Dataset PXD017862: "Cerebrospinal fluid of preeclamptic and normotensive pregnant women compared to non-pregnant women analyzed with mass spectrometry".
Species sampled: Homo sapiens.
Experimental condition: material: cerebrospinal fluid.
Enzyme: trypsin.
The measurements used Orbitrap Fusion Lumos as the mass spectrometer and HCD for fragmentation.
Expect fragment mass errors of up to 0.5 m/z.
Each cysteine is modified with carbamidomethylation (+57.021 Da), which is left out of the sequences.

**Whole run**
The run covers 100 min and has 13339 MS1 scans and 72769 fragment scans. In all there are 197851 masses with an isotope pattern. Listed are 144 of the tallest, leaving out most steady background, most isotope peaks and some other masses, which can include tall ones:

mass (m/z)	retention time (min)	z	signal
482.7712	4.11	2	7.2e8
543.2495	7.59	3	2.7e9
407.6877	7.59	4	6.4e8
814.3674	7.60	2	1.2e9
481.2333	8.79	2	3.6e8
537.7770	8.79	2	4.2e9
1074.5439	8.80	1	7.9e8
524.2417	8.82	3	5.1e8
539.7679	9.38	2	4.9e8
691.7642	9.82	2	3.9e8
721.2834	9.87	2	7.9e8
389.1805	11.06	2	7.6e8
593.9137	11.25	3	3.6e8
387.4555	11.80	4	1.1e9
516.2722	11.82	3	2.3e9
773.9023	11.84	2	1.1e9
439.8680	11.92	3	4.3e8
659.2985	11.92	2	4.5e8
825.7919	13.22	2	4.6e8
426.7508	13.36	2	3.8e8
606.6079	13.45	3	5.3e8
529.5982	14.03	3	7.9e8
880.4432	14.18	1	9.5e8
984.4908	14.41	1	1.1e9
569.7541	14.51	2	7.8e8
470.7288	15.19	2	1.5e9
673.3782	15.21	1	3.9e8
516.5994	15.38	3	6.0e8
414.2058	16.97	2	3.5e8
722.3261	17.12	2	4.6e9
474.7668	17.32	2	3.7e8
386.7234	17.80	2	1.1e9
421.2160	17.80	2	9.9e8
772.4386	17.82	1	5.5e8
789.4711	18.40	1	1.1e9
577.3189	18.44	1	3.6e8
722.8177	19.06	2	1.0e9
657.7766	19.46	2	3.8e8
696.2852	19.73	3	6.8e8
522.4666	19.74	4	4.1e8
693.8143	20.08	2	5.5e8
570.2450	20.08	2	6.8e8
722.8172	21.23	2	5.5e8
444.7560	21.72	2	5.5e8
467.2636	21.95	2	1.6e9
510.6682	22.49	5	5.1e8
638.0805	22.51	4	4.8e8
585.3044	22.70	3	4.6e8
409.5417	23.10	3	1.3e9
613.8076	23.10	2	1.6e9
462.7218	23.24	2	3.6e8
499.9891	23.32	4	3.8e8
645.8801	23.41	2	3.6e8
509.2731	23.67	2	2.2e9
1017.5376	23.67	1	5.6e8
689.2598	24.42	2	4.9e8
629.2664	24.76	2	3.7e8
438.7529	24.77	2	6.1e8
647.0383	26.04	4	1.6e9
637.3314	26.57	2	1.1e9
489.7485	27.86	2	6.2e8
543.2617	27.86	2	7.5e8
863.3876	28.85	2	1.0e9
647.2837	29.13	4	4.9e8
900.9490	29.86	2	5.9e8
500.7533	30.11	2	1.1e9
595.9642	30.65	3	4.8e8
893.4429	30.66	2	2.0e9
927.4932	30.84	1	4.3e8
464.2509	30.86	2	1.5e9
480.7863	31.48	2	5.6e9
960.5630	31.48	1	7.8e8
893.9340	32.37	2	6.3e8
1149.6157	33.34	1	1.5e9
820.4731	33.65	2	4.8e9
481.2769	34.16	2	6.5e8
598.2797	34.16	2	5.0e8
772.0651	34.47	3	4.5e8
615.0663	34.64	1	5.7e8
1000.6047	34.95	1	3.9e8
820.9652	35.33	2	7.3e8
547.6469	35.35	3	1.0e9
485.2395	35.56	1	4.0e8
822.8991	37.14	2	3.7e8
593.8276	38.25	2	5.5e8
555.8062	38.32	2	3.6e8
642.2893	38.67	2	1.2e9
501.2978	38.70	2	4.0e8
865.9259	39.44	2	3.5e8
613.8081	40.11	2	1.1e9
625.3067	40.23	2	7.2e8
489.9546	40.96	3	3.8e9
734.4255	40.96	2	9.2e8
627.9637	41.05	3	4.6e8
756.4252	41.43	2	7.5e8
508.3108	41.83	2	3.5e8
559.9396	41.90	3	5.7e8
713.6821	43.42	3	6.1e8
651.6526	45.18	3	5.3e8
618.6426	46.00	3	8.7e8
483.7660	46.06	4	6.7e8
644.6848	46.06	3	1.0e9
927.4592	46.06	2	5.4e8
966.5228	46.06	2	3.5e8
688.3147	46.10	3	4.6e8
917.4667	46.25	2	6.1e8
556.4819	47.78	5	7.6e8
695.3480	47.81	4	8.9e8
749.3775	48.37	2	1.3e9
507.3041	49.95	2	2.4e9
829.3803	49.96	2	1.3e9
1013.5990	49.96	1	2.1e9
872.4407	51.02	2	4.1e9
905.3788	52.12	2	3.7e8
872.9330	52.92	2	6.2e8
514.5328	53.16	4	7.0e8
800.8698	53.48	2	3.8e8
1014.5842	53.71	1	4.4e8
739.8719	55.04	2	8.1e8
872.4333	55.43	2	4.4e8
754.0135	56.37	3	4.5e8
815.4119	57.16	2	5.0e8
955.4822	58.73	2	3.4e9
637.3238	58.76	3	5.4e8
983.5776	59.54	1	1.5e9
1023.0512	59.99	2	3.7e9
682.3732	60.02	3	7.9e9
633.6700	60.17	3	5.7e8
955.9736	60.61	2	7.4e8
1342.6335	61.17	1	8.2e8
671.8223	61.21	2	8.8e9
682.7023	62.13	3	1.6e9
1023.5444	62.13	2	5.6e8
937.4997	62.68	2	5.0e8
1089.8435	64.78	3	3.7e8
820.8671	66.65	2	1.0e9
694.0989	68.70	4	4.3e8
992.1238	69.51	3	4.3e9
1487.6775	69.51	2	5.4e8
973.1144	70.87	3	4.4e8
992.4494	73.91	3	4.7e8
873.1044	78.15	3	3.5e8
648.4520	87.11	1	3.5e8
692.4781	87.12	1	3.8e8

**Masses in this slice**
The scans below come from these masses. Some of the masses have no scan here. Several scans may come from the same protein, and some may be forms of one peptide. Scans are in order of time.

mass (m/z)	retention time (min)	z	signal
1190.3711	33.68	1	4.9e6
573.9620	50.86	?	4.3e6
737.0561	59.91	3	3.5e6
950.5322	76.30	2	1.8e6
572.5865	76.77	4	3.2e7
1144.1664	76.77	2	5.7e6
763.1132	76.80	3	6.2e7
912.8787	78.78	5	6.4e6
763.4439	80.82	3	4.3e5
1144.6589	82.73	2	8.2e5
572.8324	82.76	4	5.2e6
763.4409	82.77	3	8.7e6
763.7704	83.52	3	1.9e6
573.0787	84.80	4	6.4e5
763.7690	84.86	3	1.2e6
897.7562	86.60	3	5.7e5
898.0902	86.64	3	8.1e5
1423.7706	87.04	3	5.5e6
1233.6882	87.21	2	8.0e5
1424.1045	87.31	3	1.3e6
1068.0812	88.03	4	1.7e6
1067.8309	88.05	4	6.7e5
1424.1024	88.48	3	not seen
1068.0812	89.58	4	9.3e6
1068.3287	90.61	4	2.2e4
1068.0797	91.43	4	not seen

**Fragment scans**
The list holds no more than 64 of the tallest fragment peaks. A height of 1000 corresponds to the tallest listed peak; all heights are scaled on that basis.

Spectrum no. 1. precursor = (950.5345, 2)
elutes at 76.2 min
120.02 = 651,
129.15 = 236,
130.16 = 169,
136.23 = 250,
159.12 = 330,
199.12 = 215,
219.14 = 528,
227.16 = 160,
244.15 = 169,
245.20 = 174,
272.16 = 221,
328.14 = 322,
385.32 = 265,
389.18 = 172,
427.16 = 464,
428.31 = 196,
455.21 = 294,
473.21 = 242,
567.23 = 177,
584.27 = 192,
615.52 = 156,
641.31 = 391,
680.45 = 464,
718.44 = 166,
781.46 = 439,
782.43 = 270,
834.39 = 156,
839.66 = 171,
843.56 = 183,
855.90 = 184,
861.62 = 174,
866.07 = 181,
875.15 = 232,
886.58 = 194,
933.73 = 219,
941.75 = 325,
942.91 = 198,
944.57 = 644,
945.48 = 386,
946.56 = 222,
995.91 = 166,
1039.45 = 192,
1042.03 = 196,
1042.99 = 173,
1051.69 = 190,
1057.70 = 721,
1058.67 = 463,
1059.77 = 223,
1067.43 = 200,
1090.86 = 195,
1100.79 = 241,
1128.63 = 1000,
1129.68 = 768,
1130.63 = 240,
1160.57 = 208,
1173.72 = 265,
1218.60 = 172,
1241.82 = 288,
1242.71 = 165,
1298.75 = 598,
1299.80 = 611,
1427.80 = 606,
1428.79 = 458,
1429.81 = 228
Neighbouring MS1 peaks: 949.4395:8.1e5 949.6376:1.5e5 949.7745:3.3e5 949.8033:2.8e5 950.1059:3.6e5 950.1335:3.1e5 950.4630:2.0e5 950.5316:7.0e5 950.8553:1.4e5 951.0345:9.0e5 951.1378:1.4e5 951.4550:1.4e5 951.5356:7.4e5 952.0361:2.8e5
Interpretation: Q[Deamidated]PFVQ[Deamidated]GLALYTPVVLPR [firm]
Protein: Angiotensinogen (AGT, P01019)
Matched peaks: 1128.63 -> y10; 1129.68 -> y10 isotope; 1057.70 -> y9; 120.02 -> imm F; 944.57 -> y8; 1427.80 -> y13; 1298.75 -> y12; 680.45 -> y6; 1058.67 -> y9 isotope; 1428.79 -> y13 isotope; 781.46 -> y7; 641.31 -> b6-H2O; 945.48 -> y8 isotope; 941.75 -> parent-H2O++; 455.21 -> b4-H2O; 1241.82 -> y11; 782.43 -> y7 isotope; 385.32 -> y3; 136.23 -> imm Y; 473.21 -> b4; 272.16 -> y2; 199.12 -> a2; 584.27 -> b5-H2O; 843.56 -> b8; 1242.71 -> y11 isotope; 227.16 -> b2

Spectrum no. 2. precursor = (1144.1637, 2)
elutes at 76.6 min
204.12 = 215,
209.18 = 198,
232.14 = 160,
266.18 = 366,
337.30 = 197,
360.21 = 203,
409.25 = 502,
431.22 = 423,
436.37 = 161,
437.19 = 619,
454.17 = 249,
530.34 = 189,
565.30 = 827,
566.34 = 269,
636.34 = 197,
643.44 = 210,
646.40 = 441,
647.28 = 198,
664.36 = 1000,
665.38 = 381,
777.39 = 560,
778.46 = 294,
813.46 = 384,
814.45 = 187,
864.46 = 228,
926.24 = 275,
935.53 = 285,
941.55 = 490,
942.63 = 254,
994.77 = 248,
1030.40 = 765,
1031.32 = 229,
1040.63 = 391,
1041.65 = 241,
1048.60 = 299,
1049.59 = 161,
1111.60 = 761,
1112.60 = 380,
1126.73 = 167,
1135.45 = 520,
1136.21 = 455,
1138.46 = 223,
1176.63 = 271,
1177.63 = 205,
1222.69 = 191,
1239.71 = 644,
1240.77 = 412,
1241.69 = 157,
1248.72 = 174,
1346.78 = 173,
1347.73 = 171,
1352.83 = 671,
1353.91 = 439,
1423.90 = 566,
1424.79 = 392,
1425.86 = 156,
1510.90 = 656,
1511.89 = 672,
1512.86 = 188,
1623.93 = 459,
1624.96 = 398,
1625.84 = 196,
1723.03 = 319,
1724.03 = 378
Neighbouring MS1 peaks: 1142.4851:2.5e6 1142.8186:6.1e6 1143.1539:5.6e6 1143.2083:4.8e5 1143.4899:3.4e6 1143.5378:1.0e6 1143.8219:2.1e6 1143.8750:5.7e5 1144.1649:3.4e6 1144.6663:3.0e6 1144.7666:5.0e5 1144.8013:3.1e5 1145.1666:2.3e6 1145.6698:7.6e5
Interpretation: LDAHKVLSALQAVQGLLVAQGR [firm]
Protein: Angiotensinogen (AGT, P01019)
Matched peaks: 664.36 -> b6; 565.30 -> b5; 1030.40 -> y20++; 1111.60 -> y11; 1511.89 -> y15 isotope; 1352.83 -> y13; 1510.90 -> y15; 1239.71 -> y12; 437.19 -> b4; 1423.90 -> y14; 777.39 -> b7; 1135.45 -> parent-H2O++; 409.25 -> a4; 941.55 -> y9; 1623.93 -> y16; 646.40 -> b6-H2O; 1353.91 -> y13 isotope; 431.22 -> y4; 1240.77 -> y12 isotope; 1624.96 -> y16 isotope; 1424.79 -> y14 isotope; 1040.63 -> y10; 813.46 -> y8; 665.38 -> b6 isotope; 1112.60 -> y11 isotope; 1724.03 -> y17 isotope; 1723.03 -> y17; 1048.60 -> b10; 778.46 -> b7 isotope; 935.53 -> b9; 926.24 -> y18++; 1176.63 -> b11; 566.34 -> b5 isotope; 942.63 -> y9 isotope; 994.77 -> y19++; 1041.65 -> y10 isotope; 864.46 -> b8; 643.44 -> y6; 1177.63 -> b11 isotope; 360.21 -> y3; 636.34 -> a6; 1222.69 -> y12-NH3; 530.34 -> y5; 814.45 -> y8 isotope; 1346.78 -> b13; 1347.73 -> b13 isotope; 1049.59 -> b10 isotope; 232.14 -> y2

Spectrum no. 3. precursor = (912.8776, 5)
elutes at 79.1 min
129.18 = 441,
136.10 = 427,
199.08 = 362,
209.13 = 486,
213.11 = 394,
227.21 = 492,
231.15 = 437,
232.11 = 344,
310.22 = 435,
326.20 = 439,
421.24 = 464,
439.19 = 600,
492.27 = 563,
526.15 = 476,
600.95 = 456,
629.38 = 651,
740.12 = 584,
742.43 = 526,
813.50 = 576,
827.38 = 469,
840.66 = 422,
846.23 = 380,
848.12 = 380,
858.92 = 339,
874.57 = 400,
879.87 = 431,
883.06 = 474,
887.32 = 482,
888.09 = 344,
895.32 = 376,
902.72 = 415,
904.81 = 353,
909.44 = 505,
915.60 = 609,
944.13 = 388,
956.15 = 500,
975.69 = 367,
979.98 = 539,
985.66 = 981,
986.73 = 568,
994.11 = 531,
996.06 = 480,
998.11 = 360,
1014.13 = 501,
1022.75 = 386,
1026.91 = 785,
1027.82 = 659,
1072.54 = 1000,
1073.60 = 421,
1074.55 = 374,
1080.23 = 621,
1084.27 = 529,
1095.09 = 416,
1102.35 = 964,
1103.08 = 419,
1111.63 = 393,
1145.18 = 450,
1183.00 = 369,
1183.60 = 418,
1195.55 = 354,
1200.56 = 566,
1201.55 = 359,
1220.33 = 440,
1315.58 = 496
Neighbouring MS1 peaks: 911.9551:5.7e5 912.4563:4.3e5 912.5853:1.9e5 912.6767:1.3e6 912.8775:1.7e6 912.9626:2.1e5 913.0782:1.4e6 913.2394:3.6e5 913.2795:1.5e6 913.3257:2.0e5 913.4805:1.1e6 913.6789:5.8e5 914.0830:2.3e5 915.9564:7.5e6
Interpretation: EPTESTQQLNKPEVLEVTLNRPFLFAVYDQSATALHFLGR isolated at M+1 [fair]
Protein: Angiotensinogen (AGT, P01019), if the peptide is right
Matched peaks: 1072.54 -> y10; 985.66 -> y9; 629.38 -> y5; 813.50 -> y7; 986.73 -> y9 isotope; 1200.56 -> y11; 492.27 -> y4; 742.43 -> y6; 956.15 -> y25+++; 1315.58 -> y12; 227.21 -> b2; 136.10 -> imm Y; 1073.60 -> y10 isotope; 848.12 -> b15++; 199.08 -> a2; 1201.55 -> y11 isotope

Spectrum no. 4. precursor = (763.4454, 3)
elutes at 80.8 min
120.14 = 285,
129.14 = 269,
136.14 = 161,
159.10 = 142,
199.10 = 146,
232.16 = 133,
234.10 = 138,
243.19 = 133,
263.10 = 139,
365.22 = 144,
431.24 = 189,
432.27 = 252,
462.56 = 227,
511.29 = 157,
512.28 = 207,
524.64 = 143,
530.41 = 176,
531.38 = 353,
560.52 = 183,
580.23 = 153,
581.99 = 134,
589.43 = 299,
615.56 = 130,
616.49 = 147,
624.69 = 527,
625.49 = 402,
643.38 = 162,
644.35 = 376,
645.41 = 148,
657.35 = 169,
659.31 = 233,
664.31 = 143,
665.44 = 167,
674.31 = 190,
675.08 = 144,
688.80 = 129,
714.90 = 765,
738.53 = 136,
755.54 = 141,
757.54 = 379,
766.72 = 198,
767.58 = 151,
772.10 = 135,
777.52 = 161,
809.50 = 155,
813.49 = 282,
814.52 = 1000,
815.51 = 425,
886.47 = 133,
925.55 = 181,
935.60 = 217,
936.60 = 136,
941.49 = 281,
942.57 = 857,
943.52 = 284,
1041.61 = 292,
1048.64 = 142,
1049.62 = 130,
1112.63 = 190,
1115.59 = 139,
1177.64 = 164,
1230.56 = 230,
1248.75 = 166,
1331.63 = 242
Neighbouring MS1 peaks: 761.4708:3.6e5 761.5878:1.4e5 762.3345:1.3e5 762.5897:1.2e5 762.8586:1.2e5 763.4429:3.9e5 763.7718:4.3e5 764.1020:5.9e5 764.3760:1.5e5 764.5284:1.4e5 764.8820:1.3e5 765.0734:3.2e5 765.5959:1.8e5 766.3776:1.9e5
Against scan 2, the neutral mass is about 1.00 Da heavier. Shared peaks include that scan's b7, b9, b10 and y2.
Interpretation: LDAHKVLSALQAVQGLLVAQ[Deamidated]GR [fair]
Protein: Angiotensinogen (AGT, P01019), if the peptide is right
Matched peaks: 814.52 -> y8; 942.57 -> y9; 624.69 -> b12++; 815.51 -> y8 isotope; 757.54 -> y7; 644.35 -> y6; 531.38 -> y5; 1041.61 -> y10; 943.52 -> y9 isotope; 432.27 -> y4; 935.60 -> b9; 766.72 -> b15++; 1112.63 -> y11; 925.55 -> y9-NH3; 777.52 -> b7; 645.41 -> y6 isotope; 1048.64 -> b10; 936.60 -> b9 isotope; 232.16 -> y2; 615.56 -> b12-H2O++

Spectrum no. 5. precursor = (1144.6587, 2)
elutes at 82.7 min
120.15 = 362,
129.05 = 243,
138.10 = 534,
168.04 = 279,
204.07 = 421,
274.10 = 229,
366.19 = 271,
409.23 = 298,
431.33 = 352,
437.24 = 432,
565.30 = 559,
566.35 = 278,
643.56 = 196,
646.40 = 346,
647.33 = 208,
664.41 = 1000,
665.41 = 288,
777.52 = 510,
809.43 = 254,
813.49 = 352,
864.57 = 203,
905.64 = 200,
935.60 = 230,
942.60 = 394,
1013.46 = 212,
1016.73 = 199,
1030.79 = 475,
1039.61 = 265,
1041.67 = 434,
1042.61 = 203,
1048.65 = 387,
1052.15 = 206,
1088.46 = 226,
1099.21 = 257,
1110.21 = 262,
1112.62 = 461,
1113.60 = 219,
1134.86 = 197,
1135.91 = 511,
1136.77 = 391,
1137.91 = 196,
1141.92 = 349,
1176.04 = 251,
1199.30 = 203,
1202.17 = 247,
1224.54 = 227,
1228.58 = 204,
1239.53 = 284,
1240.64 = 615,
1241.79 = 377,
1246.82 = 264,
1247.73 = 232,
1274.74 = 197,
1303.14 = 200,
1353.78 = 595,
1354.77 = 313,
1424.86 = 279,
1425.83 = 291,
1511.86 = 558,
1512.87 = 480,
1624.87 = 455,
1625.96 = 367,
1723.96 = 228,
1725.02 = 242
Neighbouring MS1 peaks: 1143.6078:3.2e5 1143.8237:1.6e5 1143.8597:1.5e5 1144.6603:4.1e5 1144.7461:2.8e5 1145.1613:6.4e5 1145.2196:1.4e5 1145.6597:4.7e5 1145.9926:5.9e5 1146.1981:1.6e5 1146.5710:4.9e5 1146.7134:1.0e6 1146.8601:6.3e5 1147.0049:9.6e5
Against scan 2, the neutral mass is about 0.99 Da heavier. The peaks in common include that scan's b7, b8, b9, b10, y4, y6, y8 and y20++.
Interpretation: LDAHKVLSALQAVQ[Deamidated]GLLVAQGR [firm]
Protein: Angiotensinogen (AGT, P01019)
Matched peaks: 664.41 -> b6; 1240.64 -> y12; 1353.78 -> y13; 565.30 -> b5; 1511.86 -> y15; 1135.91 -> parent-H2O++; 777.52 -> b7; 1512.87 -> y15 isotope; 1030.79 -> y20++; 1112.62 -> y11; 1624.87 -> y16; 1041.67 -> y10; 437.24 -> b4; 942.60 -> y9; 1048.65 -> b10; 1241.79 -> y12 isotope; 1625.96 -> y16 isotope; 813.49 -> y8; 431.33 -> y4; 646.40 -> b6-H2O; 1354.77 -> y13 isotope; 409.23 -> a4; 1425.83 -> y14 isotope; 665.41 -> b6 isotope; 1424.86 -> y14; 566.35 -> b5 isotope; 1725.02 -> y17 isotope; 1247.73 -> b12; 935.60 -> b9; 1723.96 -> y17; 1088.46 -> y21++; 1113.60 -> y11 isotope; 864.57 -> b8; 1042.61 -> y10 isotope; 643.56 -> y6

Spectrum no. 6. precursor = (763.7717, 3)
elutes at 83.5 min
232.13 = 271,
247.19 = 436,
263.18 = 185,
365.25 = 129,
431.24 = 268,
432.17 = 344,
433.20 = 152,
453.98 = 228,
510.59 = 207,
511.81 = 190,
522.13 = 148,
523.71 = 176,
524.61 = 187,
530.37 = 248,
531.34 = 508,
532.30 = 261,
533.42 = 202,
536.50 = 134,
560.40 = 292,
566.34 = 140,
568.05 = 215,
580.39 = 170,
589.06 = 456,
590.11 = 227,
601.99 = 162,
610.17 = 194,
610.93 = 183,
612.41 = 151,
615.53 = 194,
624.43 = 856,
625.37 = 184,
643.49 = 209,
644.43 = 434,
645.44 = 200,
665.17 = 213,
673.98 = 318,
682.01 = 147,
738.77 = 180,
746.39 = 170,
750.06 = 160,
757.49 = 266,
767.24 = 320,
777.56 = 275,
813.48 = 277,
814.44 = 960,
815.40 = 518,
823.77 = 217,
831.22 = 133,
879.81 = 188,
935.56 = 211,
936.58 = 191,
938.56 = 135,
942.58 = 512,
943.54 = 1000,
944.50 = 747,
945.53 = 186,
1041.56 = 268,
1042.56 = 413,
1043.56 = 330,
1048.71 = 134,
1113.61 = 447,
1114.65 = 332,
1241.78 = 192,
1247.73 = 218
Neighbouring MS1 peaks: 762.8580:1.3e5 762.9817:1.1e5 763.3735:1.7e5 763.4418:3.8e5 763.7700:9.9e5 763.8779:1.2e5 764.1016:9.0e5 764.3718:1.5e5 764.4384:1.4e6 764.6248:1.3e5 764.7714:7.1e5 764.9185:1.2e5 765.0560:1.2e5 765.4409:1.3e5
Relative to scan 5, this peptide measures about 0.99 Da heavier. Recurring here: that scan's b7, b9, b10 and b12.
Interpretation: LDAHKVLSALQAVQ[Deamidated]GLLVAQ[Deamidated]GR [good]
Protein: Angiotensinogen (AGT, P01019)
Matched peaks: 943.54 -> y9; 814.44 -> y8; 624.43 -> b12++; 944.50 -> y9 isotope; 815.40 -> y8 isotope; 531.34 -> y5; 589.06 -> b11++; 1113.61 -> y11; 644.43 -> y6; 1042.56 -> y10; 432.17 -> y4; 1114.65 -> y11 isotope; 1043.56 -> y10 isotope; 767.24 -> b15++; 673.98 -> b13++; 813.48 -> y16++; 777.56 -> b7; 232.13 -> y2; 757.49 -> y7; 1247.73 -> b12; 823.77 -> b16++; 935.56 -> b9; 645.44 -> y6 isotope; 615.53 -> b12-H2O++; 1241.78 -> y12; 738.77 -> b14++; 1048.71 -> b10

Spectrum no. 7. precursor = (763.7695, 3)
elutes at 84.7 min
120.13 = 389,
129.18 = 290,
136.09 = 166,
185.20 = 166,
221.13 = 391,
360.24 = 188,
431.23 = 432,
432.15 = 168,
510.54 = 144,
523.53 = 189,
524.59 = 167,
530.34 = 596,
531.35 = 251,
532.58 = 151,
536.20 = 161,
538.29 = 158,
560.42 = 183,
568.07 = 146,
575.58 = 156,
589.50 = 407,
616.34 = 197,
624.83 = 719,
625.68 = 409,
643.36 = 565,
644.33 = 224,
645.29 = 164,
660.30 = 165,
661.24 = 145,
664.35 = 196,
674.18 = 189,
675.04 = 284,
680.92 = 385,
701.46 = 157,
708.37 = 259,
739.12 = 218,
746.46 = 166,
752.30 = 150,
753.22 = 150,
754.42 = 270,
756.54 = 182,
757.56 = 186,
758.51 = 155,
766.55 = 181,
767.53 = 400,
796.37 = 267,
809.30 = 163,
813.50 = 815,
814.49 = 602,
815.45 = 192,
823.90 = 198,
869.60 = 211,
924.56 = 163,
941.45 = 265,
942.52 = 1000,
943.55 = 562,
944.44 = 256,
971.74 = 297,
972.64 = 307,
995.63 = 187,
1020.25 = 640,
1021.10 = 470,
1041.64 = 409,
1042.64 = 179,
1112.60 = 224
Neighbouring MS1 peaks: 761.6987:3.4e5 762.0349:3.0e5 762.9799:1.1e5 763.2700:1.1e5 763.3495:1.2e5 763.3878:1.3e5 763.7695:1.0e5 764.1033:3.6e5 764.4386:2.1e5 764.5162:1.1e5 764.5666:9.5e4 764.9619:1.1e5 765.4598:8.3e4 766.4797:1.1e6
The same precursor as scan 6. A modification may sit on another residue here, which would move the fragments between the two sites. The peaks in common include scan 6's b11++, b12++, b14++, b15++ and b16++.
Interpretation: LDAHKVLSALQ[Deamidated]AVQ[Deamidated]GLLVAQGR [good]
Protein: Angiotensinogen (AGT, P01019)
Matched peaks: 942.52 -> y9; 813.50 -> y8; 624.83 -> b12++; 530.34 -> y5; 643.36 -> y6; 943.55 -> y9 isotope; 431.23 -> y4; 1041.64 -> y10; 589.50 -> b11++; 767.53 -> b15++; 531.35 -> y5 isotope; 1112.60 -> y11; 644.33 -> y6 isotope; 739.12 -> b14++; 823.90 -> b16++; 664.35 -> b6; 360.24 -> y3; 995.63 -> y19++; 756.54 -> y7; 1042.64 -> y10 isotope; 432.15 -> y4 isotope; 924.56 -> y9-H2O

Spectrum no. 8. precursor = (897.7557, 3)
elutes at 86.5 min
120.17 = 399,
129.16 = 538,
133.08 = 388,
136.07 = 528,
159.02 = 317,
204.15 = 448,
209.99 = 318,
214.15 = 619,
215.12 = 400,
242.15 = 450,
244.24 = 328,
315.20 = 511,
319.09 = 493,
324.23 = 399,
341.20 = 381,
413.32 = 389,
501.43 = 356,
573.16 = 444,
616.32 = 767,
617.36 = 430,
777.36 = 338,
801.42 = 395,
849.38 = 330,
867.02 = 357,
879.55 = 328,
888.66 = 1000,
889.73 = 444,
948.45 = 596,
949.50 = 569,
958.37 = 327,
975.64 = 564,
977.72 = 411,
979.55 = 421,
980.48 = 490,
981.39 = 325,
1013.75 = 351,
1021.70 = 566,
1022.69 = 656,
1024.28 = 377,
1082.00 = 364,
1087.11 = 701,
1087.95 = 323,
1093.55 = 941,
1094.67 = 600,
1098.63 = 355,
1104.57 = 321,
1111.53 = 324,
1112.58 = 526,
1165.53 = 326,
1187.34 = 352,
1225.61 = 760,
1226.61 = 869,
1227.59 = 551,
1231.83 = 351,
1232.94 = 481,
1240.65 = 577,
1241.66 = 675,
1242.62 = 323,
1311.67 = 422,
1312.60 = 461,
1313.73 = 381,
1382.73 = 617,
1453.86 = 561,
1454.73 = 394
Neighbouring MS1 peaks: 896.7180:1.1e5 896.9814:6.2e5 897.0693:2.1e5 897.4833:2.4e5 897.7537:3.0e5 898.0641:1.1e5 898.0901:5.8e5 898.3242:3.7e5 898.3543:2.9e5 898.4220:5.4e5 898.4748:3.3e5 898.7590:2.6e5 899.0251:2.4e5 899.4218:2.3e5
Interpretation: TGCSLMGASVDSTLAFNTYVHFQGK [good]
Protein: Angiotensinogen (AGT, P01019)
Matched peaks: 1093.55 -> y9; 616.32 -> y5; 1087.11 -> y20++; 1094.67 -> y9 isotope; 1240.65 -> y10; 1021.70 -> y19++; 136.07 -> imm Y; 319.09 -> b3; 204.15 -> y2; 1311.67 -> y11; 979.55 -> y8; 120.17 -> imm F; 1187.34 -> y22++; 159.02 -> b2

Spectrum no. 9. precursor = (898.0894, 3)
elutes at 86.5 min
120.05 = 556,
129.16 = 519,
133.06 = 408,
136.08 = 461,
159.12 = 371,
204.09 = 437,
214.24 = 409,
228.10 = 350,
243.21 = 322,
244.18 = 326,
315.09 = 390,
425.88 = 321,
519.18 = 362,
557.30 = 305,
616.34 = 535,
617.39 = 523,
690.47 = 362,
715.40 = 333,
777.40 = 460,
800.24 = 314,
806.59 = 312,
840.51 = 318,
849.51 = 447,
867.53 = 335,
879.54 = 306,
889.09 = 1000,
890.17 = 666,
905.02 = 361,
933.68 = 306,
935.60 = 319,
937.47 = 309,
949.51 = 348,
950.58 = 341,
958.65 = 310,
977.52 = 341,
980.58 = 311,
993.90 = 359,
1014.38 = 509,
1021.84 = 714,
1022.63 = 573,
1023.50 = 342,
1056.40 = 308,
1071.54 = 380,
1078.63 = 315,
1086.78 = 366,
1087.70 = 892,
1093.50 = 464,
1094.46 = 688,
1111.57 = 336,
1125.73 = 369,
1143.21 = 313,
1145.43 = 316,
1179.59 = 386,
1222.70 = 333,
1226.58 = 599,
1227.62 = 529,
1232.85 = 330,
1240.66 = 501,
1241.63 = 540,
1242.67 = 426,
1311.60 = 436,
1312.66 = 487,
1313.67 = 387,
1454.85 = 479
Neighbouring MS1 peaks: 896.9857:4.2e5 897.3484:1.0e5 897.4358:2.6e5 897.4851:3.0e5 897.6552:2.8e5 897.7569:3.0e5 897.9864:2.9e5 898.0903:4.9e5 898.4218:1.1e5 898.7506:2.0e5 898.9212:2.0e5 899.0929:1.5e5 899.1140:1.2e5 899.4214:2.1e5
Interpretation: TGCSLMGASVDSTLAFNTYVHFQGK isolated at M+1 [good]
Protein: Angiotensinogen (AGT, P01019)
Matched peaks: 1021.84 -> y19++; 120.05 -> imm F; 616.34 -> y5; 1240.66 -> y10; 1093.50 -> y9; 136.08 -> imm Y; 204.09 -> y2; 1311.60 -> y11; 159.12 -> b2; 519.18 -> b5; 715.40 -> y6

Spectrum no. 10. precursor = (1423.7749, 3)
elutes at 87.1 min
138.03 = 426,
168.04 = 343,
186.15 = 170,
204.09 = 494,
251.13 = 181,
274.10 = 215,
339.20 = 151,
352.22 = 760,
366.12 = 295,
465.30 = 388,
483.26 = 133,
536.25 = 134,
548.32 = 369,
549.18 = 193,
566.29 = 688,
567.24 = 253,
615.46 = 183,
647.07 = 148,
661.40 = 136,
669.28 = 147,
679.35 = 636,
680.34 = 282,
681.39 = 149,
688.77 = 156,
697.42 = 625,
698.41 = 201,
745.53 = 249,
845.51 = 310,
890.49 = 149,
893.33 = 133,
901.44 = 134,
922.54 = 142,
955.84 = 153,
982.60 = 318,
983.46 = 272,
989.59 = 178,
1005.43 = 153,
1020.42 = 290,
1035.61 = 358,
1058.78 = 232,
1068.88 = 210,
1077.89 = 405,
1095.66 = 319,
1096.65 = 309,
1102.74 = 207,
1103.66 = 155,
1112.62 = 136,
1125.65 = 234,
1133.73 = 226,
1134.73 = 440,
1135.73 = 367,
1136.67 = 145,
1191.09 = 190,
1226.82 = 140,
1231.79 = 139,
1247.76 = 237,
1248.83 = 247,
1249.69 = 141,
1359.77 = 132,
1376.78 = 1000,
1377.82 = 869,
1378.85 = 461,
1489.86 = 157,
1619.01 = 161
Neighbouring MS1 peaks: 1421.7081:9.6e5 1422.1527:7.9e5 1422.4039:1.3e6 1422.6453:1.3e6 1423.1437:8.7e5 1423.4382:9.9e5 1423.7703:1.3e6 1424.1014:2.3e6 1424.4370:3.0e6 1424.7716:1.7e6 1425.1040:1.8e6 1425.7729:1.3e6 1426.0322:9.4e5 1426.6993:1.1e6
Interpretation: TIHLTMPQLVLQGSYDLQDLLAQAELPAILHTELNLQK isolated at M+1 [good]
Protein: Angiotensinogen (AGT, P01019)
Matched peaks: 1376.78 -> y12; 1377.82 -> y12 isotope; 352.22 -> b3; 566.29 -> b5; 679.35 -> b6-H2O; 697.42 -> b6; 138.03 -> y2++; 1077.89 -> b19++; 465.30 -> b4; 548.32 -> b5-H2O or y9++; 1035.61 -> b9; 1095.66 -> y9; 982.60 -> y8; 845.51 -> y7; 680.34 -> b6-H2O isotope; 567.24 -> b5 isotope; 745.53 -> y13++; 1247.76 -> b11; 698.41 -> b6 isotope; 615.46 -> y5; 1619.01 -> y14; 1489.86 -> y13; 688.77 -> b12++ or y12++; 922.54 -> b8; 1359.77 -> y12-NH3

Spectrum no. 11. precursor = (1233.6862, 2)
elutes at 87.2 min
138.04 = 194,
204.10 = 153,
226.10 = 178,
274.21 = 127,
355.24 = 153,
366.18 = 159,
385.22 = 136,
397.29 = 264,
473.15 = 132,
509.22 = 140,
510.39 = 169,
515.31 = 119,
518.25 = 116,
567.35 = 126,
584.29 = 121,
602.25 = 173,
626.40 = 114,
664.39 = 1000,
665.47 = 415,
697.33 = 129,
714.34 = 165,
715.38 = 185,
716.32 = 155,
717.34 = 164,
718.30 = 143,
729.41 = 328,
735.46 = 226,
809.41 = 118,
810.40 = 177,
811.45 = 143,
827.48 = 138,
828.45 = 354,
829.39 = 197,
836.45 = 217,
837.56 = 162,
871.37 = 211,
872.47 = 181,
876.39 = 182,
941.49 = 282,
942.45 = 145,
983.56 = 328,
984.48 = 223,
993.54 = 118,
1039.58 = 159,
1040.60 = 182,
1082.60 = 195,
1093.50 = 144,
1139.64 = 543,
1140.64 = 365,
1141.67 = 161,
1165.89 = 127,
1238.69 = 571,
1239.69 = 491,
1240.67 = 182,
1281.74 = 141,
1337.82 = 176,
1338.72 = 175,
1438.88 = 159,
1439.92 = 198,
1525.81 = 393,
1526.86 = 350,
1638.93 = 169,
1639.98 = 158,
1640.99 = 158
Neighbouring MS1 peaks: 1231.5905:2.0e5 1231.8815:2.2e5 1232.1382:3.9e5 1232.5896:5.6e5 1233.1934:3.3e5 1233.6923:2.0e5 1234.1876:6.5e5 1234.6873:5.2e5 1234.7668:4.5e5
Interpretation: ADSQAQ[Deamidated]LLLSTVVGVFTAPGLHLK [fair] or ADSQ[Deamidated]AQLLLSTVVGVFTAPGLHLK [speculative]
Same sequence; the site is what is uncertain.
Protein: Angiotensinogen (AGT, P01019)
Matched peaks, assuming the first: 664.39 -> y6; 1238.69 -> y12; 1139.64 -> y11; 1239.69 -> y12 isotope; 665.47 -> y6 isotope; 1525.81 -> y15; 1140.64 -> y11 isotope; 828.45 -> b8; 1526.86 -> y15 isotope; 983.56 -> y9; 941.49 -> b9; 397.29 -> y3; 735.46 -> y7; 984.48 -> y9 isotope; 836.45 -> y8; 829.39 -> b8 isotope; 1082.60 -> y10; 715.38 -> b7; 810.40 -> b8-H2O; 1337.82 -> y13; 1338.72 -> y13 isotope; 602.25 -> b6; 1638.93 -> y16; 510.39 -> y4; 717.34 -> y7-H2O; 1438.88 -> y14; 1639.98 -> y16 isotope; 942.45 -> b9 isotope; 385.22 -> b4-NH3; 473.15 -> b5; 697.33 -> b7-H2O; 274.21 -> b3; 567.35 -> y5; 584.29 -> b6-H2O

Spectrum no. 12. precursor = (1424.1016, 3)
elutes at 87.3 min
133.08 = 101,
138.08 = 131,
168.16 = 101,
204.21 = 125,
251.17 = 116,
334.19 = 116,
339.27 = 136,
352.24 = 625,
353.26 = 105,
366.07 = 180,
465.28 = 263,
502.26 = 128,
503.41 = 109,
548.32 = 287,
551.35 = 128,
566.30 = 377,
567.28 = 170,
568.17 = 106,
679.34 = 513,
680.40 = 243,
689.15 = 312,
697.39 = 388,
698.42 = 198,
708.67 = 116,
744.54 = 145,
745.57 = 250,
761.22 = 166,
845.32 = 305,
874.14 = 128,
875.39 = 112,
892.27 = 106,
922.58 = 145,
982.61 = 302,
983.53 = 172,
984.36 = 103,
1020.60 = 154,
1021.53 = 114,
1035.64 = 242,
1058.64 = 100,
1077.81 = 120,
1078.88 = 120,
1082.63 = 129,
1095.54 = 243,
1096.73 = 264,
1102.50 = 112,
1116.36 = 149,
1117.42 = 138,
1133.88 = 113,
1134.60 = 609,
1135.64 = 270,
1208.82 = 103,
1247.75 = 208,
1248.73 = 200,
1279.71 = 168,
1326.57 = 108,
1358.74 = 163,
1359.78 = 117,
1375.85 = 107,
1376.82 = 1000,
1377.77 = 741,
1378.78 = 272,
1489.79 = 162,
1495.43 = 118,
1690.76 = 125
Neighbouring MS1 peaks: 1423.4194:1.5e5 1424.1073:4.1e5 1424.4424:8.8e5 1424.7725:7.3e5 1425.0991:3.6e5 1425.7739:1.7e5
Interpretation: TIHLTMPQLVLQGSYDLQDLLAQ[Deamidated]AELPAILHTELNLQK isolated at M+1 [fair] or TIHLTMPQLVLQ[Deamidated]GSYDLQDLLAQAELPAILHTELNLQK isolated at M+1 [speculative]
Protein: Angiotensinogen (AGT, P01019)
Matched peaks, assuming the first: 1376.82 -> y12; 1377.77 -> y12 isotope; 352.24 -> b3; 679.34 -> b6-H2O; 697.39 -> b6; 566.30 -> b5; 689.15 -> y12++; 845.32 -> y7 or y15++; 982.61 -> y8; 548.32 -> b5-H2O or y9++; 465.28 -> b4; 745.57 -> y13++; 1095.54 -> y9; 680.40 -> b6-H2O isotope; 1035.64 -> b9; 1247.75 -> b11; 1248.73 -> b11 isotope; 698.42 -> b6 isotope; 983.53 -> y8 isotope; 567.28 -> b5 isotope; 1279.71 -> y11; 1358.74 -> b12-NH3 or y12-H2O; 1489.79 -> y13; 1116.36 -> y20++; 744.54 -> y6; 922.58 -> b8; 138.08 -> y2++; 502.26 -> y4; 1077.81 -> b19++; 334.19 -> b3-H2O; 1326.57 -> b24++ or b36-H2O+++; 1375.85 -> y24++ or b12; 353.26 -> b3 isotope; 1208.82 -> y10; 1058.64 -> y19++

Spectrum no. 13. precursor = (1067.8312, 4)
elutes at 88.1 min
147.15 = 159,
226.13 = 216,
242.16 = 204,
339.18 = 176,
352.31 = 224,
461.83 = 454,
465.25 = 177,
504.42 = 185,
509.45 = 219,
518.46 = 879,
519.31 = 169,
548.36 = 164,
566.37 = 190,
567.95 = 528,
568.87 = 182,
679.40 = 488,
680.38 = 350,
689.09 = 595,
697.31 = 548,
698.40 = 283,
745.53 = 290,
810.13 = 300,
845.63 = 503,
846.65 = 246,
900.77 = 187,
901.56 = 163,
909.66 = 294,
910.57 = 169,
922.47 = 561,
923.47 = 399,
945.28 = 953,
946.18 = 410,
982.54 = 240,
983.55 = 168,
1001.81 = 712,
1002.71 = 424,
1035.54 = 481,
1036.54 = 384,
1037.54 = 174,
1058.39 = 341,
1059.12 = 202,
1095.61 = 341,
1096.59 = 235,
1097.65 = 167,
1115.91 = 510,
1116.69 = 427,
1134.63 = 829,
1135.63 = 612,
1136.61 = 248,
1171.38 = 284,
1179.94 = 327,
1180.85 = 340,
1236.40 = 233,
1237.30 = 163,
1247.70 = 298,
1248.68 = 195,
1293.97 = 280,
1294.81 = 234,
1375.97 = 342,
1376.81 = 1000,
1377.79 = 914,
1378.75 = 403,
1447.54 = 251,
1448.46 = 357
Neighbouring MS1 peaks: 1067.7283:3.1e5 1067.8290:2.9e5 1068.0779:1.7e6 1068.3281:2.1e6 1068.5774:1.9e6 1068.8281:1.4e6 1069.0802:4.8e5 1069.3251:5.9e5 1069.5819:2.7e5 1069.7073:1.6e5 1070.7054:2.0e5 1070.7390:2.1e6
Interpretation: TIHLTMPQLVLQGSYDLQDLLAQAELPAILHTELNLQK [firm]
Protein: Angiotensinogen (AGT, P01019)
Matched peaks: 1376.81 -> y12; 945.28 -> y17++; 1377.79 -> y12 isotope; 518.46 -> b9++; 1134.63 -> b10; 1001.81 -> y18++; 1135.63 -> b10 isotope; 689.09 -> y12++; 922.47 -> b8; 697.31 -> b6; 567.95 -> b10++; 1115.91 -> y20++; 845.63 -> y15++ or y7; 679.40 -> b6-H2O; 1035.54 -> b9; 461.83 -> b8++; 923.47 -> b8 isotope; 1036.54 -> b9 isotope; 1095.61 -> y9; 1058.39 -> y19++; 1179.94 -> y21++; 810.13 -> y14++; 1247.70 -> b11; 909.66 -> y16++; 745.53 -> y13++; 698.40 -> b6 isotope; 1293.97 -> y23++; 1447.54 -> y26++; 982.54 -> y8; 1096.59 -> y9 isotope; 1236.40 -> y22++; 352.31 -> b3; 1248.68 -> b11 isotope; 566.37 -> b5; 465.25 -> b4; 983.55 -> y8 isotope; 548.36 -> b5-H2O or y9++; 147.15 -> y1

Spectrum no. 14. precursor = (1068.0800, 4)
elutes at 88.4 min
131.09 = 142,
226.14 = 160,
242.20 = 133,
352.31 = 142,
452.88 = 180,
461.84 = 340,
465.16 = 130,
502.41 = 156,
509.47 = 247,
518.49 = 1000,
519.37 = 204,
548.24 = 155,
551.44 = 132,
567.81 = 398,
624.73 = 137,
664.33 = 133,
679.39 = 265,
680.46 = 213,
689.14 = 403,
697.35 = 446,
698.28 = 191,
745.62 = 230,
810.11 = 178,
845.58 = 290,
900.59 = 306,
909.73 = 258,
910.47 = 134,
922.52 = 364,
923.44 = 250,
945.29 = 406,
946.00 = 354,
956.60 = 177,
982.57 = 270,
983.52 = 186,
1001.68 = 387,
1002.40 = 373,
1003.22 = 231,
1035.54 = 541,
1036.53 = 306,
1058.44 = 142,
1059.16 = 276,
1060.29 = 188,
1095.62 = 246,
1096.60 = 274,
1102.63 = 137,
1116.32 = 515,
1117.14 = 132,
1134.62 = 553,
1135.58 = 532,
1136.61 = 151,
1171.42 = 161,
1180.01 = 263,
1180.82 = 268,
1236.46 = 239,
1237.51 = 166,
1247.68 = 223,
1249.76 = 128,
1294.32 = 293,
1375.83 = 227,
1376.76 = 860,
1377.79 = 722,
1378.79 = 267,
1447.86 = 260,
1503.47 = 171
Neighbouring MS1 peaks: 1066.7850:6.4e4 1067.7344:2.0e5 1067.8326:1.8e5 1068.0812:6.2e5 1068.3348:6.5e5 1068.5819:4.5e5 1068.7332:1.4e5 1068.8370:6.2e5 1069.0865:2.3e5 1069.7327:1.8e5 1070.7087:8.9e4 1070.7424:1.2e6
Interpretation: TIHLTMPQLVLQGSYDLQDLLAQAELPAILHTELNLQK isolated at M+1 [tentative] or TIHLTMPQLVLQGSYDLQDLLAQ[Deamidated]AELPAILHTELNLQK [speculative] or TIHLTMPQLVLQGSYDLQ[Deamidated]DLLAQAELPAILHTELNLQK [speculative]
Protein: Angiotensinogen (AGT, P01019), if the peptide is right
Matched peaks, assuming the first: 518.49 -> b9++; 1376.76 -> y12; 1377.79 -> y12 isotope; 1134.62 -> b10; 1035.54 -> b9; 697.35 -> b6; 945.29 -> y17++; 689.14 -> y12++; 567.81 -> b10++; 1001.68 -> y18++; 922.52 -> b8; 461.84 -> b8++; 1036.53 -> b9 isotope; 845.58 -> y7 or y15++; 982.57 -> y8; 679.39 -> b6-H2O; 1180.01 -> y21++; 909.73 -> y16++; 923.44 -> b8 isotope; 1095.62 -> y9; 1236.46 -> y22++; 745.62 -> y13++; 1247.68 -> b11; 698.28 -> b6 isotope; 983.52 -> y8 isotope; 810.11 -> y14++; 502.41 -> y4; 548.24 -> b5-H2O or y9++; 1058.44 -> y19++; 352.31 -> b3; 465.16 -> b4

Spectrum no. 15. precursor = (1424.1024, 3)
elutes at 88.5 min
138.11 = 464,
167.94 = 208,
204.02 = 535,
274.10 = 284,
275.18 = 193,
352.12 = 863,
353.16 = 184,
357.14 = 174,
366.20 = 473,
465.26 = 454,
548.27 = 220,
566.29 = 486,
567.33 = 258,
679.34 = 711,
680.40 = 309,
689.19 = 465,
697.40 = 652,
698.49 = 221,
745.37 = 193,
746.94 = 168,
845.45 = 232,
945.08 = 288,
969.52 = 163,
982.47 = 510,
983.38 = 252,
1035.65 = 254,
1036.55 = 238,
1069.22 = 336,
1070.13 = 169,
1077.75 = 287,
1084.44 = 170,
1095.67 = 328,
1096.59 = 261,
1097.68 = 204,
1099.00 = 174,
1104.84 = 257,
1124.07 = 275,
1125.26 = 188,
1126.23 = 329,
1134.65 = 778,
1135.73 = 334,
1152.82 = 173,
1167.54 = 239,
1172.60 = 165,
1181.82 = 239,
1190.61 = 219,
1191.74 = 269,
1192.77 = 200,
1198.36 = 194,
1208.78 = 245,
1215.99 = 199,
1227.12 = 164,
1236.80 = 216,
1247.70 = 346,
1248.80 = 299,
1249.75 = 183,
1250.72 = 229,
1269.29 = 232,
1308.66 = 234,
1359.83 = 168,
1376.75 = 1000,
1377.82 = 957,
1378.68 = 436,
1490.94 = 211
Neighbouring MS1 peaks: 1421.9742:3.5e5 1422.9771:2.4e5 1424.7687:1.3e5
Interpretation: TIHLTMPQLVLQGSYDLQ[Deamidated]DLLAQAELPAILHTELNLQK isolated at M+1 [fair] or TIHLTMPQ[Deamidated]LVLQGSYDLQDLLAQAELPAILHTELNLQK isolated at M+1 [speculative]
Protein: Angiotensinogen (AGT, P01019)
Matched peaks, assuming the first: 1376.75 -> y12; 1377.82 -> y12 isotope; 352.12 -> b3; 1134.65 -> b10 or b20++; 679.34 -> b6-H2O; 697.40 -> b6; 982.47 -> y8; 566.29 -> b5; 138.11 -> y2++; 465.26 -> b4; 1247.70 -> b11; 1069.22 -> b19-H2O++; 1095.67 -> y9; 680.40 -> b6-H2O isotope; 1248.80 -> b11 isotope; 945.08 -> y17++; 1096.59 -> y9 isotope; 1035.65 -> b9; 983.38 -> y8 isotope; 1208.78 -> y10; 845.45 -> y7; 1269.29 -> y34+++; 698.49 -> b6 isotope; 548.27 -> b5-H2O or y9++; 1236.80 -> y22++; 275.18 -> y2; 745.37 -> y13++; 353.16 -> b3 isotope; 1359.83 -> y12-NH3; 1227.12 -> b22++

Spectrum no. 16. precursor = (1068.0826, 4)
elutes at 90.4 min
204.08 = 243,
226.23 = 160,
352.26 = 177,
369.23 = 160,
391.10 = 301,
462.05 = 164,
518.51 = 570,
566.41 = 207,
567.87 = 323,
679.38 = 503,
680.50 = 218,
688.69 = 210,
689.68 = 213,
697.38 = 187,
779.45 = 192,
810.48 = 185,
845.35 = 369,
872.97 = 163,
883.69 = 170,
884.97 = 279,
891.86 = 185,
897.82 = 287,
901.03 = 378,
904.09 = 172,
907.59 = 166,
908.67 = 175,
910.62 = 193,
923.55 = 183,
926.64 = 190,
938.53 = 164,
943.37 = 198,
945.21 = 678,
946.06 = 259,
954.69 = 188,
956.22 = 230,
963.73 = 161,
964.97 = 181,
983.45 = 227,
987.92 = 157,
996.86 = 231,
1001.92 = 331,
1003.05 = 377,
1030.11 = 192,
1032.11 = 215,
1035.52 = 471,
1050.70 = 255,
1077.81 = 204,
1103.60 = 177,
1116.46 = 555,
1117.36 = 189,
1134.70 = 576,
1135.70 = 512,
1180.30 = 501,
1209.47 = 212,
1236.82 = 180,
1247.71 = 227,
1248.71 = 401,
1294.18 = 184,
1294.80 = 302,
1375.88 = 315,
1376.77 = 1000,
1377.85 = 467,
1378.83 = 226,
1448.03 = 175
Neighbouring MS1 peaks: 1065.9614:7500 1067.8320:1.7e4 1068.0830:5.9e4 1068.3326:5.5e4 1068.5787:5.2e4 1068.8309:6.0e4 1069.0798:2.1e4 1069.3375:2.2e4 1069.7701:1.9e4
Interpretation: TIHLTMPQLVLQGSYDLQDLLAQAELPAILHTELNLQK isolated at M+1 [speculative] or TIHLTMPQLVLQGSYDLQDLLAQAELPAILHTELNLQ[Deamidated]K [speculative] or TIHLTMPQLVLQGSYDLQDLLAQAELPAILHTELN[Deamidated]LQK [speculative]
Protein: Angiotensinogen (AGT, P01019), if the peptide is right
Matched peaks, assuming the first: 1376.77 -> y12; 945.21 -> y17++; 1134.70 -> b10; 518.51 -> b9++; 1116.46 -> y30+++; 1135.70 -> b10 isotope; 1035.52 -> b9; 1377.85 -> y12 isotope; 845.35 -> y7; 567.87 -> b10++; 956.22 -> b17++; 1247.71 -> b11; 688.69 -> b12++ or y12++; 566.41 -> b5; 1077.81 -> b19++; 697.38 -> b6; 1294.18 -> y23++; 352.26 -> b3; 462.05 -> b8++

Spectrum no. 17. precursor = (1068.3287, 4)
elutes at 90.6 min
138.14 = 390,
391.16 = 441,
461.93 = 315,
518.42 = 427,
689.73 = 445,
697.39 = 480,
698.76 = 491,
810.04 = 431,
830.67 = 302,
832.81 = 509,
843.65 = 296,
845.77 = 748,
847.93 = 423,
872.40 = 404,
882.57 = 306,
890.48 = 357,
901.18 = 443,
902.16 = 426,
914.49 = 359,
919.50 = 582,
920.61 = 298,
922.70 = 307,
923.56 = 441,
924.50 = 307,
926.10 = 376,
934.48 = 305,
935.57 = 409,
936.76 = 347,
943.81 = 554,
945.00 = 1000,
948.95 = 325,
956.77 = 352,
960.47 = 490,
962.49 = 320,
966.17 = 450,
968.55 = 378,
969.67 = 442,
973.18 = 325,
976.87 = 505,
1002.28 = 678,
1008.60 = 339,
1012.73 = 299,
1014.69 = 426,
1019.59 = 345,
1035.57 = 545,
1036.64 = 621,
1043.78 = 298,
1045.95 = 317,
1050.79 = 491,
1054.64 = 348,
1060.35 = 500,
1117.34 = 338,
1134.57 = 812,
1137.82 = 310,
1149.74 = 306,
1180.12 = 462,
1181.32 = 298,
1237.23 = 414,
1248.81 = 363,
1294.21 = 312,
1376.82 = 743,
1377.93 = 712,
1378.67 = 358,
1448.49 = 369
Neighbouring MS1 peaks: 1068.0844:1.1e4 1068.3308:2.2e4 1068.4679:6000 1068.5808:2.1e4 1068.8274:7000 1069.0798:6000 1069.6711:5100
Interpretation: TIHLTMPQLVLQGSYDLQDLLAQ[Deamidated]AELPAILHTELNLQK isolated at M+1 [tentative] or TIHLTMPQ[Deamidated]LVLQGSYDLQDLLAQAELPAILHTELNLQK isolated at M+1 [speculative]
Protein: Angiotensinogen (AGT, P01019), if the peptide is right
Matched peaks, assuming the first: 1134.57 -> b10 or b20++; 1376.82 -> y12; 1377.93 -> y12 isotope; 1035.57 -> b9; 697.39 -> b6; 1180.12 -> y21++; 518.42 -> b9++; 461.93 -> b8++; 1294.21 -> y23++

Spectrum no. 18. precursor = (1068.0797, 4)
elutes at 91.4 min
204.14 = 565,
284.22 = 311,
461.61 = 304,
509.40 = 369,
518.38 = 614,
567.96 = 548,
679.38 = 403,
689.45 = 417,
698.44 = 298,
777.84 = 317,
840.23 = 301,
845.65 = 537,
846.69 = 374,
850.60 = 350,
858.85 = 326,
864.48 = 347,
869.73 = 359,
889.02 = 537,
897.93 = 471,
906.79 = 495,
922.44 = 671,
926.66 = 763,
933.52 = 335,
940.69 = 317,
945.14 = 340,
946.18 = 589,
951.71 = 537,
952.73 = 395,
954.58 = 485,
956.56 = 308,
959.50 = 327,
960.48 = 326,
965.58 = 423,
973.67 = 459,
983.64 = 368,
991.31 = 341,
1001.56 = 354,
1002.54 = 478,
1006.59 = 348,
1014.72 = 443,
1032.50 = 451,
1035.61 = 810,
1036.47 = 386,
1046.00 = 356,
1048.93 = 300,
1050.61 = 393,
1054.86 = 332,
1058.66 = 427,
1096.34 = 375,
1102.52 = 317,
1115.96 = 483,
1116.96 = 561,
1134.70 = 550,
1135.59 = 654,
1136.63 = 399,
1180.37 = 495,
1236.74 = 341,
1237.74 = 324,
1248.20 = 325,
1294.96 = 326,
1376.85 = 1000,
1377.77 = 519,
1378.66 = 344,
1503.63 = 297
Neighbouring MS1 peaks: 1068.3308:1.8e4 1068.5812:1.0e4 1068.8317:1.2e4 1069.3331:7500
Against scan 13, the neutral mass is about 0.99 Da heavier. The peaks in common include scan 13's b8, b9, b9++, b10, b10++, y19++, y21++ and y22++.
Interpretation: TIHLTMPQLVLQGSYDLQDLLAQAELPAILHTELNLQ[Deamidated]K [fair] or TIHLTMPQLVLQGSYDLQDLLAQAELPAILHTELN[Deamidated]LQK [speculative]
Same sequence; the site is what is uncertain.
Protein: Angiotensinogen (AGT, P01019)
Matched peaks, assuming the first: 1035.61 -> b9; 922.44 -> b8; 518.38 -> b9++; 1116.96 -> y30+++; 1134.70 -> b10; 567.96 -> b10++; 1180.37 -> y21++; 1058.66 -> y19++; 1036.47 -> b9 isotope; 983.64 -> y8; 1236.74 -> y22++; 1503.63 -> y27-NH3++

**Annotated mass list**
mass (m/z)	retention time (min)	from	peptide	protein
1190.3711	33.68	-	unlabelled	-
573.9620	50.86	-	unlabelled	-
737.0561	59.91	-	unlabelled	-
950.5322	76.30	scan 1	Q[Deamidated]PFVQ[Deamidated]GLALYTPVVLPR	AGT
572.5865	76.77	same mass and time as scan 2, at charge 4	LDAHKVLSALQAVQGLLVAQGR	AGT
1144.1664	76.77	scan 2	LDAHKVLSALQAVQGLLVAQGR	AGT
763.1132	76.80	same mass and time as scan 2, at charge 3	LDAHKVLSALQAVQGLLVAQGR	AGT
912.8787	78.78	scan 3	EPTESTQQLNKPEVLEVTLNRPFLFAVYDQSATALHFLGR isolated at M+1 (uncertain)	AGT, if the peptide is right
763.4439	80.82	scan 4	LDAHKVLSALQAVQGLLVAQ[Deamidated]GR (uncertain)	AGT, if the peptide is right
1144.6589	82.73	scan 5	LDAHKVLSALQAVQ[Deamidated]GLLVAQGR	AGT
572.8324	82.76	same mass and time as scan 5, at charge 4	LDAHKVLSALQAVQ[Deamidated]GLLVAQGR	AGT
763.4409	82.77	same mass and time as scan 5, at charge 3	LDAHKVLSALQAVQ[Deamidated]GLLVAQGR	AGT
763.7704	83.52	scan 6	LDAHKVLSALQAVQ[Deamidated]GLLVAQ[Deamidated]GR	AGT
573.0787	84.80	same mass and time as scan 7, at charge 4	LDAHKVLSALQ[Deamidated]AVQ[Deamidated]GLLVAQGR	AGT
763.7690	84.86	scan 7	LDAHKVLSALQ[Deamidated]AVQ[Deamidated]GLLVAQGR	AGT
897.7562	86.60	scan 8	TGCSLMGASVDSTLAFNTYVHFQGK	AGT
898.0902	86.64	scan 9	TGCSLMGASVDSTLAFNTYVHFQGK isolated at M+1	AGT
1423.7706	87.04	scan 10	TIHLTMPQLVLQGSYDLQDLLAQAELPAILHTELNLQK isolated at M+1	AGT
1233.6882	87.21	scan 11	ADSQAQ[Deamidated]LLLSTVVGVFTAPGLHLK (site uncertain)	AGT
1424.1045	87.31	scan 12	TIHLTMPQLVLQGSYDLQDLLAQ[Deamidated]AELPAILHTELNLQK isolated at M+1 (uncertain)	AGT
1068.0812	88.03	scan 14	TIHLTMPQLVLQGSYDLQDLLAQAELPAILHTELNLQK isolated at M+1 (only a guess)	AGT, if the peptide is right
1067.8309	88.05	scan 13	TIHLTMPQLVLQGSYDLQDLLAQAELPAILHTELNLQK	AGT
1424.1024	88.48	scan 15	TIHLTMPQLVLQGSYDLQ[Deamidated]DLLAQAELPAILHTELNLQK isolated at M+1 (uncertain)	AGT
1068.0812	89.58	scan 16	TIHLTMPQLVLQGSYDLQDLLAQAELPAILHTELNLQK isolated at M+1 (only a guess)	AGT, if the peptide is right
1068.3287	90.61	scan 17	TIHLTMPQLVLQGSYDLQDLLAQ[Deamidated]AELPAILHTELNLQK isolated at M+1 (only a guess)	AGT, if the peptide is right
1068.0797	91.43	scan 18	TIHLTMPQLVLQGSYDLQDLLAQAELPAILHTELNLQ[Deamidated]K (site uncertain)	AGT

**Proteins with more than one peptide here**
- Scans 1, 2, 5, 6, 7, 8, 9, 10, 11, 12, 13, 15 and 18: 5 peptides of Angiotensinogen (AGT, P01019). These scans cover residues 166-228, 254-278 and 367-404 of its 476 residues. Scans 3, 4, 14, 16 and 17 may belong here too.